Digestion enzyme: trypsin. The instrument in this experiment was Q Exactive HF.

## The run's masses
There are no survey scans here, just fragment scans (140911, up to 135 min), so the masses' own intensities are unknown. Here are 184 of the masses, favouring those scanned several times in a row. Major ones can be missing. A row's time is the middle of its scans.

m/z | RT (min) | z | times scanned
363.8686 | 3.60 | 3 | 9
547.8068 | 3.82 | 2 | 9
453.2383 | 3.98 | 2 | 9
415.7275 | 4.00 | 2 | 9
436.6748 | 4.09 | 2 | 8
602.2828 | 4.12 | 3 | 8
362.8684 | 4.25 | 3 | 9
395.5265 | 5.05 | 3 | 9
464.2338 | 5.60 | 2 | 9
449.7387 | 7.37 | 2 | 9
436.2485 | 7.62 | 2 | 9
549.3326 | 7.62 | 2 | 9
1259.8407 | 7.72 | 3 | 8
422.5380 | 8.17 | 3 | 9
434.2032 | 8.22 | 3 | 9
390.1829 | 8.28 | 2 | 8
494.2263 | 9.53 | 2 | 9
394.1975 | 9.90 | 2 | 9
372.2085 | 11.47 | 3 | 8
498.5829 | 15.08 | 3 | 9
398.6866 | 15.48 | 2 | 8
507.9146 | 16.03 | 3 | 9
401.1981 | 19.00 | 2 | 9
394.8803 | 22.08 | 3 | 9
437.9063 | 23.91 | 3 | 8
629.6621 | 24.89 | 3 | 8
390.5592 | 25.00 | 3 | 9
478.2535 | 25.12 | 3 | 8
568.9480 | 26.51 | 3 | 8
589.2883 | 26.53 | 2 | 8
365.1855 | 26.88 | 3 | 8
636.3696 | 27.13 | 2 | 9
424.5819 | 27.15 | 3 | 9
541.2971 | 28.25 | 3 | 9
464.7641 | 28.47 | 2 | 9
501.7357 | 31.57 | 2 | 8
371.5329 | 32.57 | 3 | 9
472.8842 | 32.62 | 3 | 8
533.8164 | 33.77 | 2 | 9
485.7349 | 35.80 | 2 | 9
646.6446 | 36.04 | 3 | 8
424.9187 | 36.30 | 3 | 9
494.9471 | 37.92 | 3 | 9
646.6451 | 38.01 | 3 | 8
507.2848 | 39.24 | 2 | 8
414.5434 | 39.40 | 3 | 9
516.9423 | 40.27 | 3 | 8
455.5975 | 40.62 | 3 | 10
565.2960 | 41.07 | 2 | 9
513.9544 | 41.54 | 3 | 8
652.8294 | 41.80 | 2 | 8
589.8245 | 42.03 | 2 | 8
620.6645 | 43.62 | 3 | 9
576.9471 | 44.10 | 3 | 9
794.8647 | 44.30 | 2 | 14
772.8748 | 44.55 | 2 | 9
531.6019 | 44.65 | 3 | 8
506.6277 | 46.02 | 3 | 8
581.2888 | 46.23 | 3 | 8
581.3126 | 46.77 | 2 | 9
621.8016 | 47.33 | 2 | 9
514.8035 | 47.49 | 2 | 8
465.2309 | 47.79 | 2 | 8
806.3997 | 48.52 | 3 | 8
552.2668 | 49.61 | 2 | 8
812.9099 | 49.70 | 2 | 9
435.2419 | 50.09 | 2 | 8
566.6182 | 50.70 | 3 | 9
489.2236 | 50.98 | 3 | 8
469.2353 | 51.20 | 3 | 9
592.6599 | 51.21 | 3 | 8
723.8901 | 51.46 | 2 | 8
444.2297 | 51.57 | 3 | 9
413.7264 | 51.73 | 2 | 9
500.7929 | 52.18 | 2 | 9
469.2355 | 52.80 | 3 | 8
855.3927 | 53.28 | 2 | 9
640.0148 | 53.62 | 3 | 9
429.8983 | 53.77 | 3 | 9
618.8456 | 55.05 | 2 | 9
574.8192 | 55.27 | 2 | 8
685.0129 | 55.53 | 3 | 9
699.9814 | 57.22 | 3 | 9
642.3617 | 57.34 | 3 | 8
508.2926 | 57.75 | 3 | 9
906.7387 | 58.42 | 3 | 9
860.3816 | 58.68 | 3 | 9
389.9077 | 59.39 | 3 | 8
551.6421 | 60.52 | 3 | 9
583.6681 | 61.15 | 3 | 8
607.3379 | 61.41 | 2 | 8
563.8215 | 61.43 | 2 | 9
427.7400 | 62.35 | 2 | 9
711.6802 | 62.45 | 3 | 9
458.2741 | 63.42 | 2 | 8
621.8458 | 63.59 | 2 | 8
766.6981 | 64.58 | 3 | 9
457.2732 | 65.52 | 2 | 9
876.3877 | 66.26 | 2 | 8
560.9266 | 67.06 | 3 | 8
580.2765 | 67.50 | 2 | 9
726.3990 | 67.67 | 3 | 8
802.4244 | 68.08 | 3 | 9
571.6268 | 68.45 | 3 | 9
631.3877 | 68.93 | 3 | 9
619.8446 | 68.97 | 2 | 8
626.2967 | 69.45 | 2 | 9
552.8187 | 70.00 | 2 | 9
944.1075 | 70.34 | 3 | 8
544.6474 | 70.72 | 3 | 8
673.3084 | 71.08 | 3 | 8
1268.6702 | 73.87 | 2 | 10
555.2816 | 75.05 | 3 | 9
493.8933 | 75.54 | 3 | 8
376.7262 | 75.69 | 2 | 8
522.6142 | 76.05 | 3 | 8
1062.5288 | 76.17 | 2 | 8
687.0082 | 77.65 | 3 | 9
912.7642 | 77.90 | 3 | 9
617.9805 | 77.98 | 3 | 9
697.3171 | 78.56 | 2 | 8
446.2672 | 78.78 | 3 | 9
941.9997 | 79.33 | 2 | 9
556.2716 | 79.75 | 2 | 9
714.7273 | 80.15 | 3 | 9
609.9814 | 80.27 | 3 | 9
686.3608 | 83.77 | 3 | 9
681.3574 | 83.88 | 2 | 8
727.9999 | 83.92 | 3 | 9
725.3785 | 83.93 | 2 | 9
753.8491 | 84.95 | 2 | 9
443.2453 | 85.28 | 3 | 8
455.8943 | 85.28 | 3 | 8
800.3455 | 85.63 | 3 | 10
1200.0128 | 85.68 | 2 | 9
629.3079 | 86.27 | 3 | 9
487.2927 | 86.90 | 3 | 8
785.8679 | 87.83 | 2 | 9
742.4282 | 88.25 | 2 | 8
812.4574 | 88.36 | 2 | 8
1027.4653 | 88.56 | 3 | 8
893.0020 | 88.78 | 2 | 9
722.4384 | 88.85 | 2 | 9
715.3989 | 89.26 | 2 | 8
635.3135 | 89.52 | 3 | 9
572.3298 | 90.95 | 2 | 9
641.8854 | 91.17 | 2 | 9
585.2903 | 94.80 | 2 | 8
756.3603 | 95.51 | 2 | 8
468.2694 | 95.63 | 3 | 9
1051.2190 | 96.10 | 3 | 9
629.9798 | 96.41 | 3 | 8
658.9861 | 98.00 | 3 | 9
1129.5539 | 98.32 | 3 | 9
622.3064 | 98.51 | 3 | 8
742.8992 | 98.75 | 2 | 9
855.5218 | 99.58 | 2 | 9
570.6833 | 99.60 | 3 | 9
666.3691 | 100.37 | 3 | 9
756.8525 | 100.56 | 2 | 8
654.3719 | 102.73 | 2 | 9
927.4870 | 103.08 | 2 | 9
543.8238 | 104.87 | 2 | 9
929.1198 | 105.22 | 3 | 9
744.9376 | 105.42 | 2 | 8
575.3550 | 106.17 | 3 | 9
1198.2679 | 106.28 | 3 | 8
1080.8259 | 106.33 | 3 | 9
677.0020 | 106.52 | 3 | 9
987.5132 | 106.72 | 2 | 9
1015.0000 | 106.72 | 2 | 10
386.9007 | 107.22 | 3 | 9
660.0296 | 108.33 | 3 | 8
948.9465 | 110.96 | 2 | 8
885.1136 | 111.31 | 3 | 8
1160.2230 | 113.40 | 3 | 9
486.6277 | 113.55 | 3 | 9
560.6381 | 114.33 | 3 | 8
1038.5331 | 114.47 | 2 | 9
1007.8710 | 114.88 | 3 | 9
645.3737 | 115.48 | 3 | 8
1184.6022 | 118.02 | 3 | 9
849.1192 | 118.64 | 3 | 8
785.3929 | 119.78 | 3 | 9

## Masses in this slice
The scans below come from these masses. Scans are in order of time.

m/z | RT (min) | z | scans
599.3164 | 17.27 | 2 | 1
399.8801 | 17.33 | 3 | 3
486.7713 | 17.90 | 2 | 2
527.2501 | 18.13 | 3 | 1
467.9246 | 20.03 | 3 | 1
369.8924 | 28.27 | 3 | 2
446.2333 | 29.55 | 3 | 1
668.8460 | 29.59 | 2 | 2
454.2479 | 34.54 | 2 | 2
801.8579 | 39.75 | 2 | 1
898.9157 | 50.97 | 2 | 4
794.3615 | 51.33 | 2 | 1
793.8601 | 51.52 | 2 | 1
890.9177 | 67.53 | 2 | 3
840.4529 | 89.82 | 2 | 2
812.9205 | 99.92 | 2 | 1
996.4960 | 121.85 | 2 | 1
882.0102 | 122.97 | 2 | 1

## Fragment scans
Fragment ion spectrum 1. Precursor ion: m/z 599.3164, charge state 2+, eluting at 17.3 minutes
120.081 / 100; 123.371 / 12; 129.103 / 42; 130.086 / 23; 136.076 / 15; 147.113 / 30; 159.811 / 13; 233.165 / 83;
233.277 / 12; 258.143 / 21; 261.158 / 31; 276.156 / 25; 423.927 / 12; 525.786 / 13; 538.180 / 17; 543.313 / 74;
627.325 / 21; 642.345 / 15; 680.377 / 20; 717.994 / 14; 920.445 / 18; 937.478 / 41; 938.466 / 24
Possible peptides:
1) FLEQHPAVEK, firm, 99%
What each peak is: {"120.08": "Imm-F", "129.10": "y1-H2O", "130.09": "y1-NH3", "147.11": "y1", "233.17": "a2", "258.14": "y2-H2O", "261.16": "b2", "276.16": "y2", "525.79": "y9^2", "543.31": "y5", "680.38": "y6", "920.45": "y8-NH3", "937.48": "y8"}

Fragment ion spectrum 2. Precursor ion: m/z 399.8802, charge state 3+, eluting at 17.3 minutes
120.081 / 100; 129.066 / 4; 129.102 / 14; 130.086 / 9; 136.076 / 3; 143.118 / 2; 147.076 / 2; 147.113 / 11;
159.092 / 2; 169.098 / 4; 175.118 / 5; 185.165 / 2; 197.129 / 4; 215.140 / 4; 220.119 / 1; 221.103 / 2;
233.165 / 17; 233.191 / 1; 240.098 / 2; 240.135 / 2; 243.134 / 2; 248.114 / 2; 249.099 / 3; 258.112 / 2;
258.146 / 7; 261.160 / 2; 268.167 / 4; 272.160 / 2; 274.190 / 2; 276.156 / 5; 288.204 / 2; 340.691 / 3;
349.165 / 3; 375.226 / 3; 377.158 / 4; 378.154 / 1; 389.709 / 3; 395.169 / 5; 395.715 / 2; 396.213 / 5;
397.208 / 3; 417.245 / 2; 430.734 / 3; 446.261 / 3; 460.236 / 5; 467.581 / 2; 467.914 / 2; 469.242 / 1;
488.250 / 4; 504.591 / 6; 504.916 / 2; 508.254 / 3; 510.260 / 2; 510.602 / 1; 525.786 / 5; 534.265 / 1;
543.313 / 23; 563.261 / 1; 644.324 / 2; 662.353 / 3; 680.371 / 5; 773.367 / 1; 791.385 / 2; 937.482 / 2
The same neutral mass as scan 1, in a different charge state and at about the same time. Recurring here: that scan's b2, y1, y2, y5, y6, y8 and y9^2.
Possible peptides:
1) FLEQHPAVEK, firm, 99%
What each peak is: {"120.08": "Imm-F", "129.10": "y1-H2O", "130.09": "y1-NH3", "147.11": "y1", "169.10": "internal PA", "215.14": "internal LE-CO", "233.17": "a2", "243.13": "internal LE", "258.15": "y2-H2O", "261.16": "b2", "268.17": "internal PAV", "272.16": "y5^2", "276.16": "y2", "340.69": "y6^2", "375.23": "y3", "377.16": "internal EQH-H2O", "395.17": "internal EQH", "395.72": "y7-H2O^2", "396.21": "y7-NH3^2", "397.21": "internal PAVE", "446.26": "y4", "460.24": "y8-H2O^2", "469.24": "y8^2", "508.25": "internal LEQH", "525.79": "y9^2", "543.31": "y5", "662.35": "y6-H2O", "680.37": "y6", "937.48": "y8"}

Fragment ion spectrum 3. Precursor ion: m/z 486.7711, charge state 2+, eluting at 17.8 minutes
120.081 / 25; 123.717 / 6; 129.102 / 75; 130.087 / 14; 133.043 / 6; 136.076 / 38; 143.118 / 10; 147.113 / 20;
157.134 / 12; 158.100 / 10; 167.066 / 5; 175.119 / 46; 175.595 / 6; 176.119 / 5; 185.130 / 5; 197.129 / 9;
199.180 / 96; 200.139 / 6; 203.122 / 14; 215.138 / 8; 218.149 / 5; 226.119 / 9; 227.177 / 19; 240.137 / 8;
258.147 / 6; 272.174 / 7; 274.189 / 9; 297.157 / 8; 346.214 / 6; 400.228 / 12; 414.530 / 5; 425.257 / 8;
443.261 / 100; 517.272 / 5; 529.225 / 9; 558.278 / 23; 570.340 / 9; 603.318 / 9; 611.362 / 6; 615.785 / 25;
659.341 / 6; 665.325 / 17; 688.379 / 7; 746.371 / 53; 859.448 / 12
Possible peptides:
1) LLSTDPGAAK, firm, 99%
What each peak is: {"129.10": "y1-H2O", "130.09": "y1-NH3", "147.11": "y1", "199.18": "a2", "200.14": "y2-H2O", "218.15": "y2", "226.12": "internal PGA", "227.18": "b2", "297.16": "internal PGAA", "346.21": "y4", "443.26": "y5", "558.28": "y6", "659.34": "y7", "746.37": "y8", "859.45": "y9"}

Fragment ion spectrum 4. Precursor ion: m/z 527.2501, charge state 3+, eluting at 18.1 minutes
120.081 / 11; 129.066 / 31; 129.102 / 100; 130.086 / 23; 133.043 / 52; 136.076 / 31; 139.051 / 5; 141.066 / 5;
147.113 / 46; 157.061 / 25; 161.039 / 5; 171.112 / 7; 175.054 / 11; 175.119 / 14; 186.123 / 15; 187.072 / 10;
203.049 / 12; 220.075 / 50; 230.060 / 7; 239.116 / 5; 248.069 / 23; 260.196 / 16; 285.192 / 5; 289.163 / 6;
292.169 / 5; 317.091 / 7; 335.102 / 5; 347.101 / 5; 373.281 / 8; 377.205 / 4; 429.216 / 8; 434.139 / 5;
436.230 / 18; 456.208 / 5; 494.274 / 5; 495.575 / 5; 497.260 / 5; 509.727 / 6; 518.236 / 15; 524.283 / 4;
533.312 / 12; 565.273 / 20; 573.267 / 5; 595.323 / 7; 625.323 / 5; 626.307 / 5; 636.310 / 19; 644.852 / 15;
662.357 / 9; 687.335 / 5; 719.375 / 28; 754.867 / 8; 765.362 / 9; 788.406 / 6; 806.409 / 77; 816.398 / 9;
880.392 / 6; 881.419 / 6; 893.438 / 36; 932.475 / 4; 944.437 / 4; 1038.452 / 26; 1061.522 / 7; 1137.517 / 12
Possible peptides:
1) AGEGKVGTDEAEFNR, firm, 99%
What each peak is: {"120.08": "Imm-F", "129.07": "b2", "175.12": "y1", "289.16": "y2", "436.23": "y3", "524.28": "b6-H2O", "565.27": "y4", "636.31": "y5", "765.36": "y6", "880.39": "y7", "944.44": "b10", "1038.45": "y9", "1137.52": "y10"}

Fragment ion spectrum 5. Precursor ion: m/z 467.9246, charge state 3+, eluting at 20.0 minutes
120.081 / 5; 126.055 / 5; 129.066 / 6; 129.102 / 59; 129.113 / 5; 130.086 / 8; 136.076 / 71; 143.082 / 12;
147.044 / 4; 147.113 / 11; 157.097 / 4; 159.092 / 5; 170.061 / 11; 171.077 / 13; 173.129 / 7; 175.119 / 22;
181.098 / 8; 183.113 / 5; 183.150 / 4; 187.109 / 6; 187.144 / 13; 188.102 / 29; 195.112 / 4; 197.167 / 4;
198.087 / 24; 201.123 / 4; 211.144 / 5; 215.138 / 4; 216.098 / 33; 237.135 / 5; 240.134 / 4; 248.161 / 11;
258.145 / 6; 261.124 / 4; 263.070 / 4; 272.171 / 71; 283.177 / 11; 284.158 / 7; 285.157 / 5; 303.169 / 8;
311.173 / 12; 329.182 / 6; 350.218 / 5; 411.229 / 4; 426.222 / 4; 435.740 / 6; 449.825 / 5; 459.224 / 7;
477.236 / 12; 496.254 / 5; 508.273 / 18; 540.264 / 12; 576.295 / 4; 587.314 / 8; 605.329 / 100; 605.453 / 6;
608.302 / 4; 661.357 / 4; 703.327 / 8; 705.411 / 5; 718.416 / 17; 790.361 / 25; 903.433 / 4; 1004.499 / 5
Possible peptides:
1) KLGVTISYNNHR, firm, 99%
What each peak is: {"129.11": "Imm-R", "136.08": "Imm-Y", "175.12": "y1", "240.13": "internal GVT-H2O", "258.15": "internal GVT", "426.22": "y3", "540.26": "y4", "605.33": "b11-H2O^2", "703.33": "y5", "790.36": "y6", "903.43": "y7", "1004.50": "y8"}

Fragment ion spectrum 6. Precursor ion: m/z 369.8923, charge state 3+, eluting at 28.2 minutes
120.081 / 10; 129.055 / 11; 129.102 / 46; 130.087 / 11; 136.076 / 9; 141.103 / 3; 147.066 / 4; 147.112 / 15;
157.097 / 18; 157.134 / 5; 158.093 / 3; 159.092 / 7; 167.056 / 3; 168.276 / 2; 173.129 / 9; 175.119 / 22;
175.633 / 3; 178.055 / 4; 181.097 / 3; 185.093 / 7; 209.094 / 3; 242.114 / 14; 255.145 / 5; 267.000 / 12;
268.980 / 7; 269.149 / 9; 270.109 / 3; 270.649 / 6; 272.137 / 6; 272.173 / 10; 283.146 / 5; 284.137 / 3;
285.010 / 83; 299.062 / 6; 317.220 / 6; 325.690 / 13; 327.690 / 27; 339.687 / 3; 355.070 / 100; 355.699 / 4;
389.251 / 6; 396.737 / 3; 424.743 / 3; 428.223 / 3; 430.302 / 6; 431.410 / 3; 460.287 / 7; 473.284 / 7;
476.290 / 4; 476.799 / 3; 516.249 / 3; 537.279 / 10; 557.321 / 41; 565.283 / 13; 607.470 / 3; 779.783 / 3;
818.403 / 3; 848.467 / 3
Possible peptides:
1) GVDRHLLGLK, firm, 99%
What each peak is: {"129.10": "a2", "130.09": "y1-NH3", "147.11": "y1", "157.10": "b2", "283.15": "b5^2", "317.22": "y3", "339.69": "b6^2", "424.74": "b8^2", "428.22": "b4", "430.30": "y4", "476.29": "y8^2", "565.28": "b5", "848.47": "b8"}

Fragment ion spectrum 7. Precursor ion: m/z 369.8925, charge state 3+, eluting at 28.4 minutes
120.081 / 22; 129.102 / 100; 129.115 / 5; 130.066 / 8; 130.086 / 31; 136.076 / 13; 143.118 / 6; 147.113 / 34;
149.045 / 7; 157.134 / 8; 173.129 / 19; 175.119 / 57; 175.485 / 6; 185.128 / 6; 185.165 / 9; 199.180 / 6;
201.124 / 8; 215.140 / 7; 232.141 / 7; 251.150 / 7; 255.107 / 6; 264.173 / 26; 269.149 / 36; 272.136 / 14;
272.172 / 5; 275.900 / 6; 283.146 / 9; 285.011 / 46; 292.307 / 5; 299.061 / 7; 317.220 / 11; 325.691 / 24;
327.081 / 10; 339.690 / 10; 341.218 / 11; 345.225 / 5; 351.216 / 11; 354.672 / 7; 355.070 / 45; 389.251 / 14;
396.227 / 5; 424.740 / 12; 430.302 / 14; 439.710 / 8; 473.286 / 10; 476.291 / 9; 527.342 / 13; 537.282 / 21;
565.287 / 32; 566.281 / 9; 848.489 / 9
The same precursor as scan 6 and at about the same time. The peaks in common include that scan's b5, b5^2, b6^2, b8^2, y1, y3, y4 and y8^2.
Possible peptides:
1) GVDRHLLGLK, firm, 99%
What each peak is: {"129.10": "a2", "129.12": "Imm-R", "130.09": "y1-NH3", "147.11": "y1", "283.15": "b5^2", "317.22": "y3", "339.69": "b6^2", "396.23": "b7^2", "424.74": "b8^2", "430.30": "y4", "476.29": "y8^2", "565.29": "b5", "848.49": "b8"}

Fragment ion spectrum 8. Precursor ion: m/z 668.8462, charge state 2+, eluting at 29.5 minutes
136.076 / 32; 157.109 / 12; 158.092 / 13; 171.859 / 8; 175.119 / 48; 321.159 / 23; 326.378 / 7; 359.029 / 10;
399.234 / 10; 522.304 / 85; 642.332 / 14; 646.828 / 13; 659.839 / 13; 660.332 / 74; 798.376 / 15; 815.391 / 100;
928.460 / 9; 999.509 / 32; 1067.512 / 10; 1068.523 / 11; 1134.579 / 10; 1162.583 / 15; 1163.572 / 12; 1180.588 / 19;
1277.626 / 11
Possible peptides:
1) RIETAEDIAYR, firm, 99%
What each peak is: {"136.08": "Imm-Y", "157.11": "y1-H2O", "158.09": "y1-NH3", "175.12": "y1", "321.16": "y2-NH3", "399.23": "b3", "522.30": "y4", "659.84": "precursor-H2O^2", "660.33": "precursor-NH3^2", "798.38": "b7-NH3", "815.39": "b7", "928.46": "b8", "999.51": "b9", "1067.51": "y9", "1068.52": "y9 iso1", "1134.58": "a10", "1162.58": "b10", "1163.57": "y10-NH3", "1180.59": "y10"}

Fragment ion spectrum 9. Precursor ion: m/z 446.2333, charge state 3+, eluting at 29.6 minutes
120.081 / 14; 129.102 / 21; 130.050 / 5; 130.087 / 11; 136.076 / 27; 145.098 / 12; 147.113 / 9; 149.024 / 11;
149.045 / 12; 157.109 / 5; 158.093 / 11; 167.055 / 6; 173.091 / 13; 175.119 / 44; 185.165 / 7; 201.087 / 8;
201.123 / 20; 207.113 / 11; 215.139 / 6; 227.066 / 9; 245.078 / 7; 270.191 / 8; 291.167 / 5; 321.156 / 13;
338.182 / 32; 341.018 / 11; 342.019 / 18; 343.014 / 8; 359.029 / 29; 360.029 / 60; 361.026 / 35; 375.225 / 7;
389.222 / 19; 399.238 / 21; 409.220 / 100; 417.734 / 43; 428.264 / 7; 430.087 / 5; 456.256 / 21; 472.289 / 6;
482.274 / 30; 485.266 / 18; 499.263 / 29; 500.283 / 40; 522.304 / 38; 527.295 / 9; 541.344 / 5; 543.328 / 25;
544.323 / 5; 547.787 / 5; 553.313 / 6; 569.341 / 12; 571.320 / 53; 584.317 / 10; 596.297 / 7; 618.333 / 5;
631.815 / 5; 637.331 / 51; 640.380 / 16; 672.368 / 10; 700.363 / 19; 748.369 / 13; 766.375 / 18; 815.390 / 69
The same neutral mass as scan 8, in a different charge state and at about the same time. The peaks in common include scan 8's b3, b7, y1 and y4.
Possible peptides:
1) RIETAEDIAYR, firm, 99%
What each peak is: {"136.08": "Imm-Y", "145.10": "internal TA-CO", "157.11": "y1-H2O", "158.09": "y1-NH3", "173.09": "internal TA", "175.12": "y1", "201.09": "internal AE", "227.07": "internal ED-H2O", "245.08": "internal ED", "270.19": "b2", "321.16": "y2-NH3", "338.18": "y2", "399.24": "b3", "409.22": "y3", "472.29": "a4", "482.27": "b4-H2O", "500.28": "b4", "522.30": "y4", "543.33": "a5", "553.31": "b5-H2O", "571.32": "b5", "637.33": "y5", "672.37": "a6", "700.36": "b6", "748.37": "y6-H2O", "766.38": "y6", "815.39": "b7"}

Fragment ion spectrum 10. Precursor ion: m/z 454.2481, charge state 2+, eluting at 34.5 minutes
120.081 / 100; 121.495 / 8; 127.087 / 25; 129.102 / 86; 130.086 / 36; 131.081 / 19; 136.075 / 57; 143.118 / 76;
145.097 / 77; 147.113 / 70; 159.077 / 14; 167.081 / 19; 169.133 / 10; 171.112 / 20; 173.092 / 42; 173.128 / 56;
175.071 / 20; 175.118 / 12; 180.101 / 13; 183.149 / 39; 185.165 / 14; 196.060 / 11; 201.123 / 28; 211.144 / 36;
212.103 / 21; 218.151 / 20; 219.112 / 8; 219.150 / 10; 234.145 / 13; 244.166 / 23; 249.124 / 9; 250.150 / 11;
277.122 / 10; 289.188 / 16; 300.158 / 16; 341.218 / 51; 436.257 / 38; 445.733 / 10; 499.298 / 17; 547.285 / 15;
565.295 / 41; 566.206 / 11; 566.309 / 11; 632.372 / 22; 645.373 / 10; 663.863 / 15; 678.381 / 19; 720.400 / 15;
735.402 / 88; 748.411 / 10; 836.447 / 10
Possible peptides:
1) ATGLEFAAK, firm, 99%
What each peak is: {"120.08": "Imm-F", "129.10": "y1-H2O", "130.09": "y1-NH3", "131.08": "internal TG-CO", "143.12": "internal GL-CO", "145.10": "a2", "147.11": "y1", "159.08": "internal TG", "171.11": "internal GL", "173.09": "b2", "201.12": "y2-NH3", "212.10": "b3-H2O", "218.15": "y2", "219.11": "internal FA", "289.19": "y3", "300.16": "internal GLE", "436.26": "y4", "445.73": "precursor-NH3^2", "547.29": "y5-H2O", "565.30": "y5", "678.38": "y6", "735.40": "y7", "836.45": "y8"}

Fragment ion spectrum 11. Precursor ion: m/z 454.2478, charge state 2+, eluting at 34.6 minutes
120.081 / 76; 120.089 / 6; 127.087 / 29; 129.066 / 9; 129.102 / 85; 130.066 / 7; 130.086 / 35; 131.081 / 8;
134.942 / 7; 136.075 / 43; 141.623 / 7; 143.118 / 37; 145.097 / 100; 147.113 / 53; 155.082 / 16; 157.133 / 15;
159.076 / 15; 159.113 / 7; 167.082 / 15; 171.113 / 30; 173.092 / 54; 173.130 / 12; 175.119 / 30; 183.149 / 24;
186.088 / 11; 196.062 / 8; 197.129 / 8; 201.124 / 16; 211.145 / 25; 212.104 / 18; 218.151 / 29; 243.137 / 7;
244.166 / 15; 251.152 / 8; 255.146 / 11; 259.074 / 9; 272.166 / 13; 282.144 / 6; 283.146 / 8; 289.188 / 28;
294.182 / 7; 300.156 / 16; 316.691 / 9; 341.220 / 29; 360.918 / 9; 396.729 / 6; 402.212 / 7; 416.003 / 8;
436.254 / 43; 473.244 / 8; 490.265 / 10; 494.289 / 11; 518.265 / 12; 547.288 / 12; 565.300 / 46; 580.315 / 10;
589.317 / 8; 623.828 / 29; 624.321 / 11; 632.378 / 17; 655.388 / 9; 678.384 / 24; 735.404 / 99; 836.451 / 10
Same precursor as scan 10 and at about the same time. Shared peaks include scan 10's y1, y2, y3, y4, y5, y6, y7 and y8.
Possible peptides:
1) ATGLEFAAK, firm, 99%
What each peak is: {"120.08": "Imm-F", "129.10": "y1-H2O", "130.09": "y1-NH3", "131.08": "internal TG-CO", "143.12": "internal GL-CO", "145.10": "a2", "147.11": "y1", "155.08": "b2-H2O", "159.08": "internal TG", "171.11": "internal GL", "173.09": "b2", "201.12": "y2-NH3", "212.10": "b3-H2O", "218.15": "y2", "282.14": "internal GLE-H2O", "289.19": "y3", "300.16": "internal GLE", "436.25": "y4", "547.29": "y5-H2O", "565.30": "y5", "678.38": "y6", "735.40": "y7", "836.45": "y8"}

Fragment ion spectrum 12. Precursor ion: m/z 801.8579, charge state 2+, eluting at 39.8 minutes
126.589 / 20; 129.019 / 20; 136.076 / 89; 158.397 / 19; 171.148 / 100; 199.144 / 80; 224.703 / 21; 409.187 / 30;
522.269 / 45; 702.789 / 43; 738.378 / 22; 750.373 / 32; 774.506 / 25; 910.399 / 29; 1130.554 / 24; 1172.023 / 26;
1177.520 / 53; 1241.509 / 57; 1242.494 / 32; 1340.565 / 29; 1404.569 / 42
Possible peptides:
1) VVYGGGC[+57.0215]C[+57.0215]EVIM[+15.9949]SR, good, 90%
What each peak is: {"136.08": "Imm-Y", "171.15": "a2", "199.14": "b2", "409.19": "y3", "522.27": "y4", "702.79": "y12^2", "1241.51": "y11", "1340.57": "y12-CH4SO", "1404.57": "y12"}

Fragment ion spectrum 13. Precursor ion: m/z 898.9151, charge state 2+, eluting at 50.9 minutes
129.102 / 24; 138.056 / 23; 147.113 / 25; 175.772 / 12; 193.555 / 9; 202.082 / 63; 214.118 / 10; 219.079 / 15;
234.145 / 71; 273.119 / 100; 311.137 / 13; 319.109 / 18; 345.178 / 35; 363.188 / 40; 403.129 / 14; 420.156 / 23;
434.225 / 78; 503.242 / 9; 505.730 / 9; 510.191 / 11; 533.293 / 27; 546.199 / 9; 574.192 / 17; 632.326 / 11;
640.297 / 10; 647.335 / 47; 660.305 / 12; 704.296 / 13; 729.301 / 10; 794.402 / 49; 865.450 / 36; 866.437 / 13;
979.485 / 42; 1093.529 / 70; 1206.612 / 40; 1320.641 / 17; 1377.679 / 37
Possible peptides:
1) SNAM[+15.9949]GNLNNAFNVAESK, firm, 99%
What each peak is: {"129.10": "y1-H2O", "147.11": "y1", "202.08": "b2", "214.12": "internal NV", "219.08": "internal AM[+15.9949]", "234.15": "y2", "273.12": "b3", "319.11": "internal M[+15.9949]GN", "345.18": "y3-H2O", "363.19": "y3", "403.13": "b4-NH3", "420.16": "b4", "434.23": "y4", "533.29": "y5", "574.19": "b6-NH3", "647.34": "y6", "704.30": "b7", "794.40": "y7", "865.45": "y8", "979.49": "y9", "1093.53": "y10", "1206.61": "y11", "1320.64": "y12", "1377.68": "y13"}

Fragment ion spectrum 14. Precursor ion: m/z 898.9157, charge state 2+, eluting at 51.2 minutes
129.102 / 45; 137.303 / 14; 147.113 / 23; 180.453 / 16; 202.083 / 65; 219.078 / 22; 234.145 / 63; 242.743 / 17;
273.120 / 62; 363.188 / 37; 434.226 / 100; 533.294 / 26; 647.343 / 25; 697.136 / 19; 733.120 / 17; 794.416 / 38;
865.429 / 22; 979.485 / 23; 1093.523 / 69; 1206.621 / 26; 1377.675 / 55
The same precursor as scan 13 and at about the same time. Recurring here: scan 13's y4, y5, y6, y7, y9, y10, y11 and y13.
Possible peptides:
1) SNAM[+15.9949]GNLNNAFNVAESK, firm, 99%
What each peak is: {"129.10": "y1-H2O", "147.11": "y1", "202.08": "b2", "219.08": "internal AM[+15.9949]", "234.15": "y2", "273.12": "b3", "363.19": "y3", "434.23": "y4", "533.29": "y5", "647.34": "y6", "794.42": "y7", "865.43": "y8", "979.49": "y9", "1093.52": "y10", "1206.62": "y11", "1377.68": "y13"}

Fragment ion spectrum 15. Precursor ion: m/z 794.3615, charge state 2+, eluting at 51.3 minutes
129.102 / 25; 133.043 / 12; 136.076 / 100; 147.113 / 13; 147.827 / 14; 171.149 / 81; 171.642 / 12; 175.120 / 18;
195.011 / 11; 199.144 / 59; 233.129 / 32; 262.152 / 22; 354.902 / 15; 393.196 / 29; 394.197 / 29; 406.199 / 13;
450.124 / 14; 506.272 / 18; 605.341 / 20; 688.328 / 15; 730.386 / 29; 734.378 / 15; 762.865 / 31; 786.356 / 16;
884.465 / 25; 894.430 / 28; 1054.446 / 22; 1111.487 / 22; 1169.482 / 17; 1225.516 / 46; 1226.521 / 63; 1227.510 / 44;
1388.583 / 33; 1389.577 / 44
Possible peptides:
1) VVYGGGC[+57.0215]C[+57.0215]EVIMSR isolated at M+1, firm, 99%
What each peak is: {"133.04": "Imm-C(cam)", "136.08": "Imm-Y", "171.15": "a2", "175.12": "y1", "199.14": "b2", "262.15": "y2", "393.20": "y3", "506.27": "y4", "605.34": "y5", "734.38": "y6", "894.43": "y7", "1054.45": "y8", "1111.49": "y9", "1225.52": "y11", "1226.52": "y11 iso1", "1388.58": "y12", "1389.58": "y12 iso1"}

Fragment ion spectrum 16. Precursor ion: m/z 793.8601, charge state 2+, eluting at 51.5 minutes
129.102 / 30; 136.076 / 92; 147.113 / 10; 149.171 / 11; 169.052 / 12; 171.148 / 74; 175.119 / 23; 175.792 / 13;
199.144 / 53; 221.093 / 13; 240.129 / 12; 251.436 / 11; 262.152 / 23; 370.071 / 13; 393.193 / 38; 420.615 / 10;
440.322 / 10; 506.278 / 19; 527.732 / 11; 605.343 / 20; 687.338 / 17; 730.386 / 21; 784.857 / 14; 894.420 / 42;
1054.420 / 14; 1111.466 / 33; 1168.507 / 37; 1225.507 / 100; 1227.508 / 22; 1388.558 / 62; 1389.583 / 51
Relative to scan 12, the neutral mass is about 16.00 Da lighter. The peaks in common include scan 12's b2. Moved by the same mass: scan 12's y3 to 393.19, y4 to 506.28, y11 to 1225.51, y12 to 1388.56.
Possible peptides:
1) VVYGGGC[+57.0215]C[+57.0215]EVIMSR, firm, 99%
What each peak is: {"136.08": "Imm-Y", "171.15": "a2", "175.12": "y1", "199.14": "b2", "221.09": "internal YG", "262.15": "y2", "393.19": "y3", "506.28": "y4", "527.73": "y8^2", "605.34": "y5", "784.86": "precursor-H2O^2", "894.42": "y7", "1111.47": "y9", "1168.51": "y10", "1225.51": "y11", "1388.56": "y12"}

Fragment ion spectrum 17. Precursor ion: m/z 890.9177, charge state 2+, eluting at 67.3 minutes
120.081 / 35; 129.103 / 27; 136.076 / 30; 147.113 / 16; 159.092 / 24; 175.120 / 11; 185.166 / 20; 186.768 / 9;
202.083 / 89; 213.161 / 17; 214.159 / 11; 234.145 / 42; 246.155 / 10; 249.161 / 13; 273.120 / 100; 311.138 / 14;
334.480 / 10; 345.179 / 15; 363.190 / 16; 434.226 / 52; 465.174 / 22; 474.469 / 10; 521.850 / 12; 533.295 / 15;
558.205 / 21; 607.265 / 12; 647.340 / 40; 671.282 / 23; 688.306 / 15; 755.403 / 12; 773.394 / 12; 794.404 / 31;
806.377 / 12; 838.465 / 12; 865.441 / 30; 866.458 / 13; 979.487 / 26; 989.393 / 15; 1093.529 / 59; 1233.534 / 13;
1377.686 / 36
Against scan 13, this peptide measures about 15.99 Da lighter. The peaks in common include that scan's y4, y5, y6, y7, y8, y9, y10 and y13. Moved by the same mass: scan 13's b7 to 688.31.
Possible peptides:
1) SNAMGNLNNAFNVAESK, firm, 99%
What each peak is: {"120.08": "Imm-F", "129.10": "y1-H2O", "147.11": "y1", "202.08": "b2", "234.15": "y2", "273.12": "b3", "345.18": "y3-H2O", "363.19": "y3", "434.23": "y4", "533.30": "y5", "558.21": "b6-NH3", "647.34": "y6", "671.28": "b7-NH3", "688.31": "b7", "794.40": "y7", "865.44": "y8", "979.49": "y9", "1093.53": "y10", "1377.69": "y13"}

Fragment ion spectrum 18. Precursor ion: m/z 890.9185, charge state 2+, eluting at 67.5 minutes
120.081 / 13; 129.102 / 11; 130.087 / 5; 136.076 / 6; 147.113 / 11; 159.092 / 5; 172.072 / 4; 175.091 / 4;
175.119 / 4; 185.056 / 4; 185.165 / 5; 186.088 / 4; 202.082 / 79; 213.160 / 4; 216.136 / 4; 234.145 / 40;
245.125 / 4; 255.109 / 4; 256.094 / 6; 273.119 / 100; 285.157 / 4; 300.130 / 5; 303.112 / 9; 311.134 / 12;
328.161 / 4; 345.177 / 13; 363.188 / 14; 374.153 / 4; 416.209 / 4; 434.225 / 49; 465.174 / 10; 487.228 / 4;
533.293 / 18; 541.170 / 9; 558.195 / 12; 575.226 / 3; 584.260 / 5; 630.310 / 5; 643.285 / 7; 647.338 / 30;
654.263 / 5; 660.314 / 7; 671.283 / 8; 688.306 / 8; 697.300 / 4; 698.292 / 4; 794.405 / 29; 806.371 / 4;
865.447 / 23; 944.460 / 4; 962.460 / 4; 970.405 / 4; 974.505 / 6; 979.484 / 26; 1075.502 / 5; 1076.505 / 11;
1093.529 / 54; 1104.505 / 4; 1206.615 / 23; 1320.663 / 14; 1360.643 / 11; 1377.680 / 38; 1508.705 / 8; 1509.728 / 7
Same precursor as scan 17 and at about the same time. Recurring here: scan 17's y4, y5, y6, y7, y8, y9, y10 and y13.
Possible peptides:
1) SNAMGNLNNAFNVAESK, firm, 99%
What each peak is: {"120.08": "Imm-F", "129.10": "y1-H2O", "130.09": "y1-NH3", "147.11": "y1", "172.07": "internal GN", "185.06": "b2-NH3", "186.09": "internal NA", "202.08": "b2", "216.14": "y2-H2O", "234.15": "y2", "245.13": "a3", "255.11": "b3-H2O", "256.09": "b3-NH3", "273.12": "b3", "285.16": "internal GNL", "300.13": "internal NNA", "303.11": "internal MGN", "345.18": "y3-H2O", "363.19": "y3", "374.15": "internal NAMG", "434.23": "y4", "533.29": "y5", "558.20": "b6-NH3", "575.23": "b6", "630.31": "y6-NH3", "647.34": "y6", "660.31": "a7", "671.28": "b7-NH3", "688.31": "b7", "794.41": "y7", "865.45": "y8", "962.46": "y9-NH3", "970.41": "b10-NH3", "979.48": "y9", "1076.51": "y10-NH3", "1093.53": "y10", "1206.62": "y11", "1320.66": "y12", "1360.64": "y13-NH3", "1377.68": "y13", "1508.71": "y14"}

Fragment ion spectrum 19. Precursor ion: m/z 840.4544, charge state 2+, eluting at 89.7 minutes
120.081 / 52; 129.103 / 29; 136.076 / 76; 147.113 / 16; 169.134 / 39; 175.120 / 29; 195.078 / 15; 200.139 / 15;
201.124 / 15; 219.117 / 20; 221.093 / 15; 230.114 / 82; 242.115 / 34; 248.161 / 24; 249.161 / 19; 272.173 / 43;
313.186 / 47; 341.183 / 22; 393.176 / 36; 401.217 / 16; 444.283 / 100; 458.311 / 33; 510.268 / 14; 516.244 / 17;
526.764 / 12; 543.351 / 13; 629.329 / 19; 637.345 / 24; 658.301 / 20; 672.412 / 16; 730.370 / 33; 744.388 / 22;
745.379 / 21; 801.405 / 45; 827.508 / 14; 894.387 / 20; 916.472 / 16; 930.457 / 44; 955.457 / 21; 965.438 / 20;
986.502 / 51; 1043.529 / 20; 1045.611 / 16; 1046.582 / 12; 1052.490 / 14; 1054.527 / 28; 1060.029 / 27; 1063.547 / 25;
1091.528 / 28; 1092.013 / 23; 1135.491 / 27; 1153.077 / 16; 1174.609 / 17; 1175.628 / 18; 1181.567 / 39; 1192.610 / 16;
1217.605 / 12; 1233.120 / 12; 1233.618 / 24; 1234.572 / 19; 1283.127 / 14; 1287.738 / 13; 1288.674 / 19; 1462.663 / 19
Possible peptides:
1) TQYLEFAGNIVPVTK, firm, 99%
What each peak is: {"120.08": "Imm-F", "129.10": "y1-H2O", "136.08": "Imm-Y", "147.11": "y1", "230.11": "b2", "248.16": "y2", "393.18": "b3", "444.28": "y4", "543.35": "y5", "827.51": "y8", "1045.61": "y10", "1287.74": "y12"}

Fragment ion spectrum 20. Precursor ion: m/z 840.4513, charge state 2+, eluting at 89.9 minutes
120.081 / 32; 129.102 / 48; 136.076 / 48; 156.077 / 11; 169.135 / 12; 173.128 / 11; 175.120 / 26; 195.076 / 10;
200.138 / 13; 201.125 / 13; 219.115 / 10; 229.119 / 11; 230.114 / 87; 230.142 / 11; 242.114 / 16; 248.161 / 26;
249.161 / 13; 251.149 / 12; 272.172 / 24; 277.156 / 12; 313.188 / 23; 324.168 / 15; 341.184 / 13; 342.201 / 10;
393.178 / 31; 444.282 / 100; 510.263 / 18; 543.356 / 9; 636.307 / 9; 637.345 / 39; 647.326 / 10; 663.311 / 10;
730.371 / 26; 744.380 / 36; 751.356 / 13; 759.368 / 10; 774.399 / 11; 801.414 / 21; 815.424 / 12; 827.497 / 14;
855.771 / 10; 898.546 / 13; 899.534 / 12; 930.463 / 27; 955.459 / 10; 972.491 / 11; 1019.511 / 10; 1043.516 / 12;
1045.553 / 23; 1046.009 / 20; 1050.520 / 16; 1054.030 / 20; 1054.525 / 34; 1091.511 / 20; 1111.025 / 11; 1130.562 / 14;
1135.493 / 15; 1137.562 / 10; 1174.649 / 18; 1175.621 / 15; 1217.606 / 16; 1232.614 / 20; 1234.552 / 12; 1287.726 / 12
The same precursor as scan 19 and at about the same time. Shared peaks include scan 19's b2, b3, y2, y4, y5, y8 and y12.
Possible peptides:
1) TQYLEFAGNIVPVTK, firm, 99%
What each peak is: {"120.08": "Imm-F", "129.10": "y1-H2O", "136.08": "Imm-Y", "230.11": "b2", "248.16": "y2", "393.18": "b3", "444.28": "y4", "543.36": "y5", "827.50": "y8", "898.55": "y9", "1137.56": "b10", "1174.65": "y11", "1287.73": "y12"}

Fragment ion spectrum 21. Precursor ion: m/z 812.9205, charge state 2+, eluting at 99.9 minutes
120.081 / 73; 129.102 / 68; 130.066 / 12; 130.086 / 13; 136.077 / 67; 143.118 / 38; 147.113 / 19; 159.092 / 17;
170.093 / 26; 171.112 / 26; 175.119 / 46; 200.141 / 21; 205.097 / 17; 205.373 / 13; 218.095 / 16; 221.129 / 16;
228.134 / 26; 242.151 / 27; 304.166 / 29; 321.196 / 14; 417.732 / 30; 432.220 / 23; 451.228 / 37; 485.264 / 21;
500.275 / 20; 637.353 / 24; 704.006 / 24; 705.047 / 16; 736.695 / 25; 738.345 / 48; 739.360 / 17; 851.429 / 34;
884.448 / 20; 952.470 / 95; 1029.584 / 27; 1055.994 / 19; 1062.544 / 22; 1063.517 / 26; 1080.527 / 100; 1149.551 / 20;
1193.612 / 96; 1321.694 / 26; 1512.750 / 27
Possible peptides:
1) FGVQLQTIATDFER, firm, 99%
What each peak is: {"120.08": "Imm-F", "175.12": "y1", "200.14": "internal VQ-CO", "205.10": "b2", "228.13": "internal VQ", "242.15": "internal QL", "304.17": "b3", "432.22": "b4", "451.23": "y3", "738.35": "y6", "851.43": "y7", "952.47": "y8", "1063.52": "y9-NH3", "1080.53": "y9", "1193.61": "y10", "1321.69": "b12"}

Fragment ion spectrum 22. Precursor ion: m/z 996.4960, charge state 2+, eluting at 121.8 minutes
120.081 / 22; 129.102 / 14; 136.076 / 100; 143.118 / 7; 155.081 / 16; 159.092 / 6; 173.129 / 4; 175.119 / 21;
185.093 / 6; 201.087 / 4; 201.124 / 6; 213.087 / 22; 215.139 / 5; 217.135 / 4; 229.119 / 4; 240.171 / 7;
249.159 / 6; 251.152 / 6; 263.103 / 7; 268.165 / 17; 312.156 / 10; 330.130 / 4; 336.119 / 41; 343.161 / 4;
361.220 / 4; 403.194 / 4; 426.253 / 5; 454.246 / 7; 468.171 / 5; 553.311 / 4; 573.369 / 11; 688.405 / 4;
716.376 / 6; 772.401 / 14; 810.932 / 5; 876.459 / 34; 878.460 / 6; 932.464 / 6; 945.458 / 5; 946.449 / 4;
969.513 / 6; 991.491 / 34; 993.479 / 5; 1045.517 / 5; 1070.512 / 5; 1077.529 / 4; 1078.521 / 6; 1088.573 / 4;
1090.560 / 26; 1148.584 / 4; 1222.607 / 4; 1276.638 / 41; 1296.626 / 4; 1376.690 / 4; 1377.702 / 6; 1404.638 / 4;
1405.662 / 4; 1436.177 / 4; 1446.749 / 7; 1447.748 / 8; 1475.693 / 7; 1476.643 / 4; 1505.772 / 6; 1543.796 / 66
Possible peptides:
1) GDYIPGIWVDGMDVLSVR, firm, 99%
What each peak is: {"136.08": "Imm-Y", "155.08": "internal PG", "159.09": "Imm-W", "173.13": "internal LS-CO", "175.12": "y1", "201.12": "internal LS", "268.17": "internal IPG", "336.12": "b3", "361.22": "y3", "454.25": "internal PGIW", "553.31": "internal PGIWV", "573.37": "y5", "688.41": "y6", "772.40": "y14^2", "876.46": "y8", "991.49": "y9", "1090.56": "y10", "1276.64": "y11", "1446.75": "y13", "1447.75": "y13 iso1", "1543.80": "y14"}

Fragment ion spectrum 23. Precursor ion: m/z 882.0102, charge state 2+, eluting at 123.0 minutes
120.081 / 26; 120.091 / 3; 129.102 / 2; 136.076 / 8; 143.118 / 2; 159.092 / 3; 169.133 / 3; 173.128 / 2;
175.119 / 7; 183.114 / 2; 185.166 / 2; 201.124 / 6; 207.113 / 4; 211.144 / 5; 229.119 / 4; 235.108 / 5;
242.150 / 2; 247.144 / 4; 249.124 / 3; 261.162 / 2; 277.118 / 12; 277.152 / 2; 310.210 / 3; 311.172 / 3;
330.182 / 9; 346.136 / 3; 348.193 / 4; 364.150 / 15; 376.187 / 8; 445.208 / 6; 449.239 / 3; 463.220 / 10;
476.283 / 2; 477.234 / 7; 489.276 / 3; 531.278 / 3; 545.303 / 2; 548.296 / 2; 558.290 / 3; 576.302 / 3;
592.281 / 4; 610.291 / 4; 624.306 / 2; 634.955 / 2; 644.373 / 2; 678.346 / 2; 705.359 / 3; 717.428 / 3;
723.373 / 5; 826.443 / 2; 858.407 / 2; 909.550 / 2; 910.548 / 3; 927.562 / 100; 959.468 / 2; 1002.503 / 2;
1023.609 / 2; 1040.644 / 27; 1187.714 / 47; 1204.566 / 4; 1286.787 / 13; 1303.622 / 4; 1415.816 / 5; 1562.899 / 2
Possible peptides:
1) ISFEVFLPILQTISR, firm, 99%
What each peak is: {"120.08": "Imm-F", "173.13": "a2", "175.12": "y1", "183.11": "b2-H2O", "201.12": "b2", "207.11": "internal SF-CO", "211.14": "internal LP", "229.12": "internal EV", "235.11": "internal SF", "242.15": "internal LQ", "247.14": "internal VF", "249.12": "internal FE-CO", "261.16": "internal FL", "277.12": "internal FE", "330.18": "b3-H2O", "348.19": "b3", "364.15": "internal SFE", "376.19": "internal FEV", "449.24": "a4", "463.22": "internal SFEV", "476.28": "y4", "477.23": "b4", "558.29": "b5-H2O", "576.30": "b5", "705.36": "b6-H2O", "717.43": "y6", "723.37": "b6", "909.55": "y8-H2O", "910.55": "y8-NH3", "927.56": "y8", "1023.61": "y9-NH3", "1040.64": "y9", "1187.71": "y10", "1286.79": "y11", "1415.82": "y12", "1562.90": "y13"}

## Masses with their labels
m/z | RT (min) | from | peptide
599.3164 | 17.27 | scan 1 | FLEQHPAVEK
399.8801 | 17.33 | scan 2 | FLEQHPAVEK
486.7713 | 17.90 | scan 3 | LLSTDPGAAK
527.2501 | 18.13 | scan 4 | AGEGKVGTDEAEFNR
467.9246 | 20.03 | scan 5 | KLGVTISYNNHR
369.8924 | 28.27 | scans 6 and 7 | GVDRHLLGLK
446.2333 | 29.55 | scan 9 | RIETAEDIAYR
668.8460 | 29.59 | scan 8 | RIETAEDIAYR
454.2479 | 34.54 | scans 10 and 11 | ATGLEFAAK
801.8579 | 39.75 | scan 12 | VVYGGGC[+57.0215]C[+57.0215]EVIM[+15.9949]SR
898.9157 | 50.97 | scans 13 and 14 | SNAM[+15.9949]GNLNNAFNVAESK
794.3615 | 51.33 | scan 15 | VVYGGGC[+57.0215]C[+57.0215]EVIMSR isolated at M+1
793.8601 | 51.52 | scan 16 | VVYGGGC[+57.0215]C[+57.0215]EVIMSR
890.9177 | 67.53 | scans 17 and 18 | SNAMGNLNNAFNVAESK
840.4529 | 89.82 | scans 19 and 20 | TQYLEFAGNIVPVTK
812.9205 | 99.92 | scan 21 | FGVQLQTIATDFER
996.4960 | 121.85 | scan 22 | GDYIPGIWVDGMDVLSVR
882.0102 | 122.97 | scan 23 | ISFEVFLPILQTISR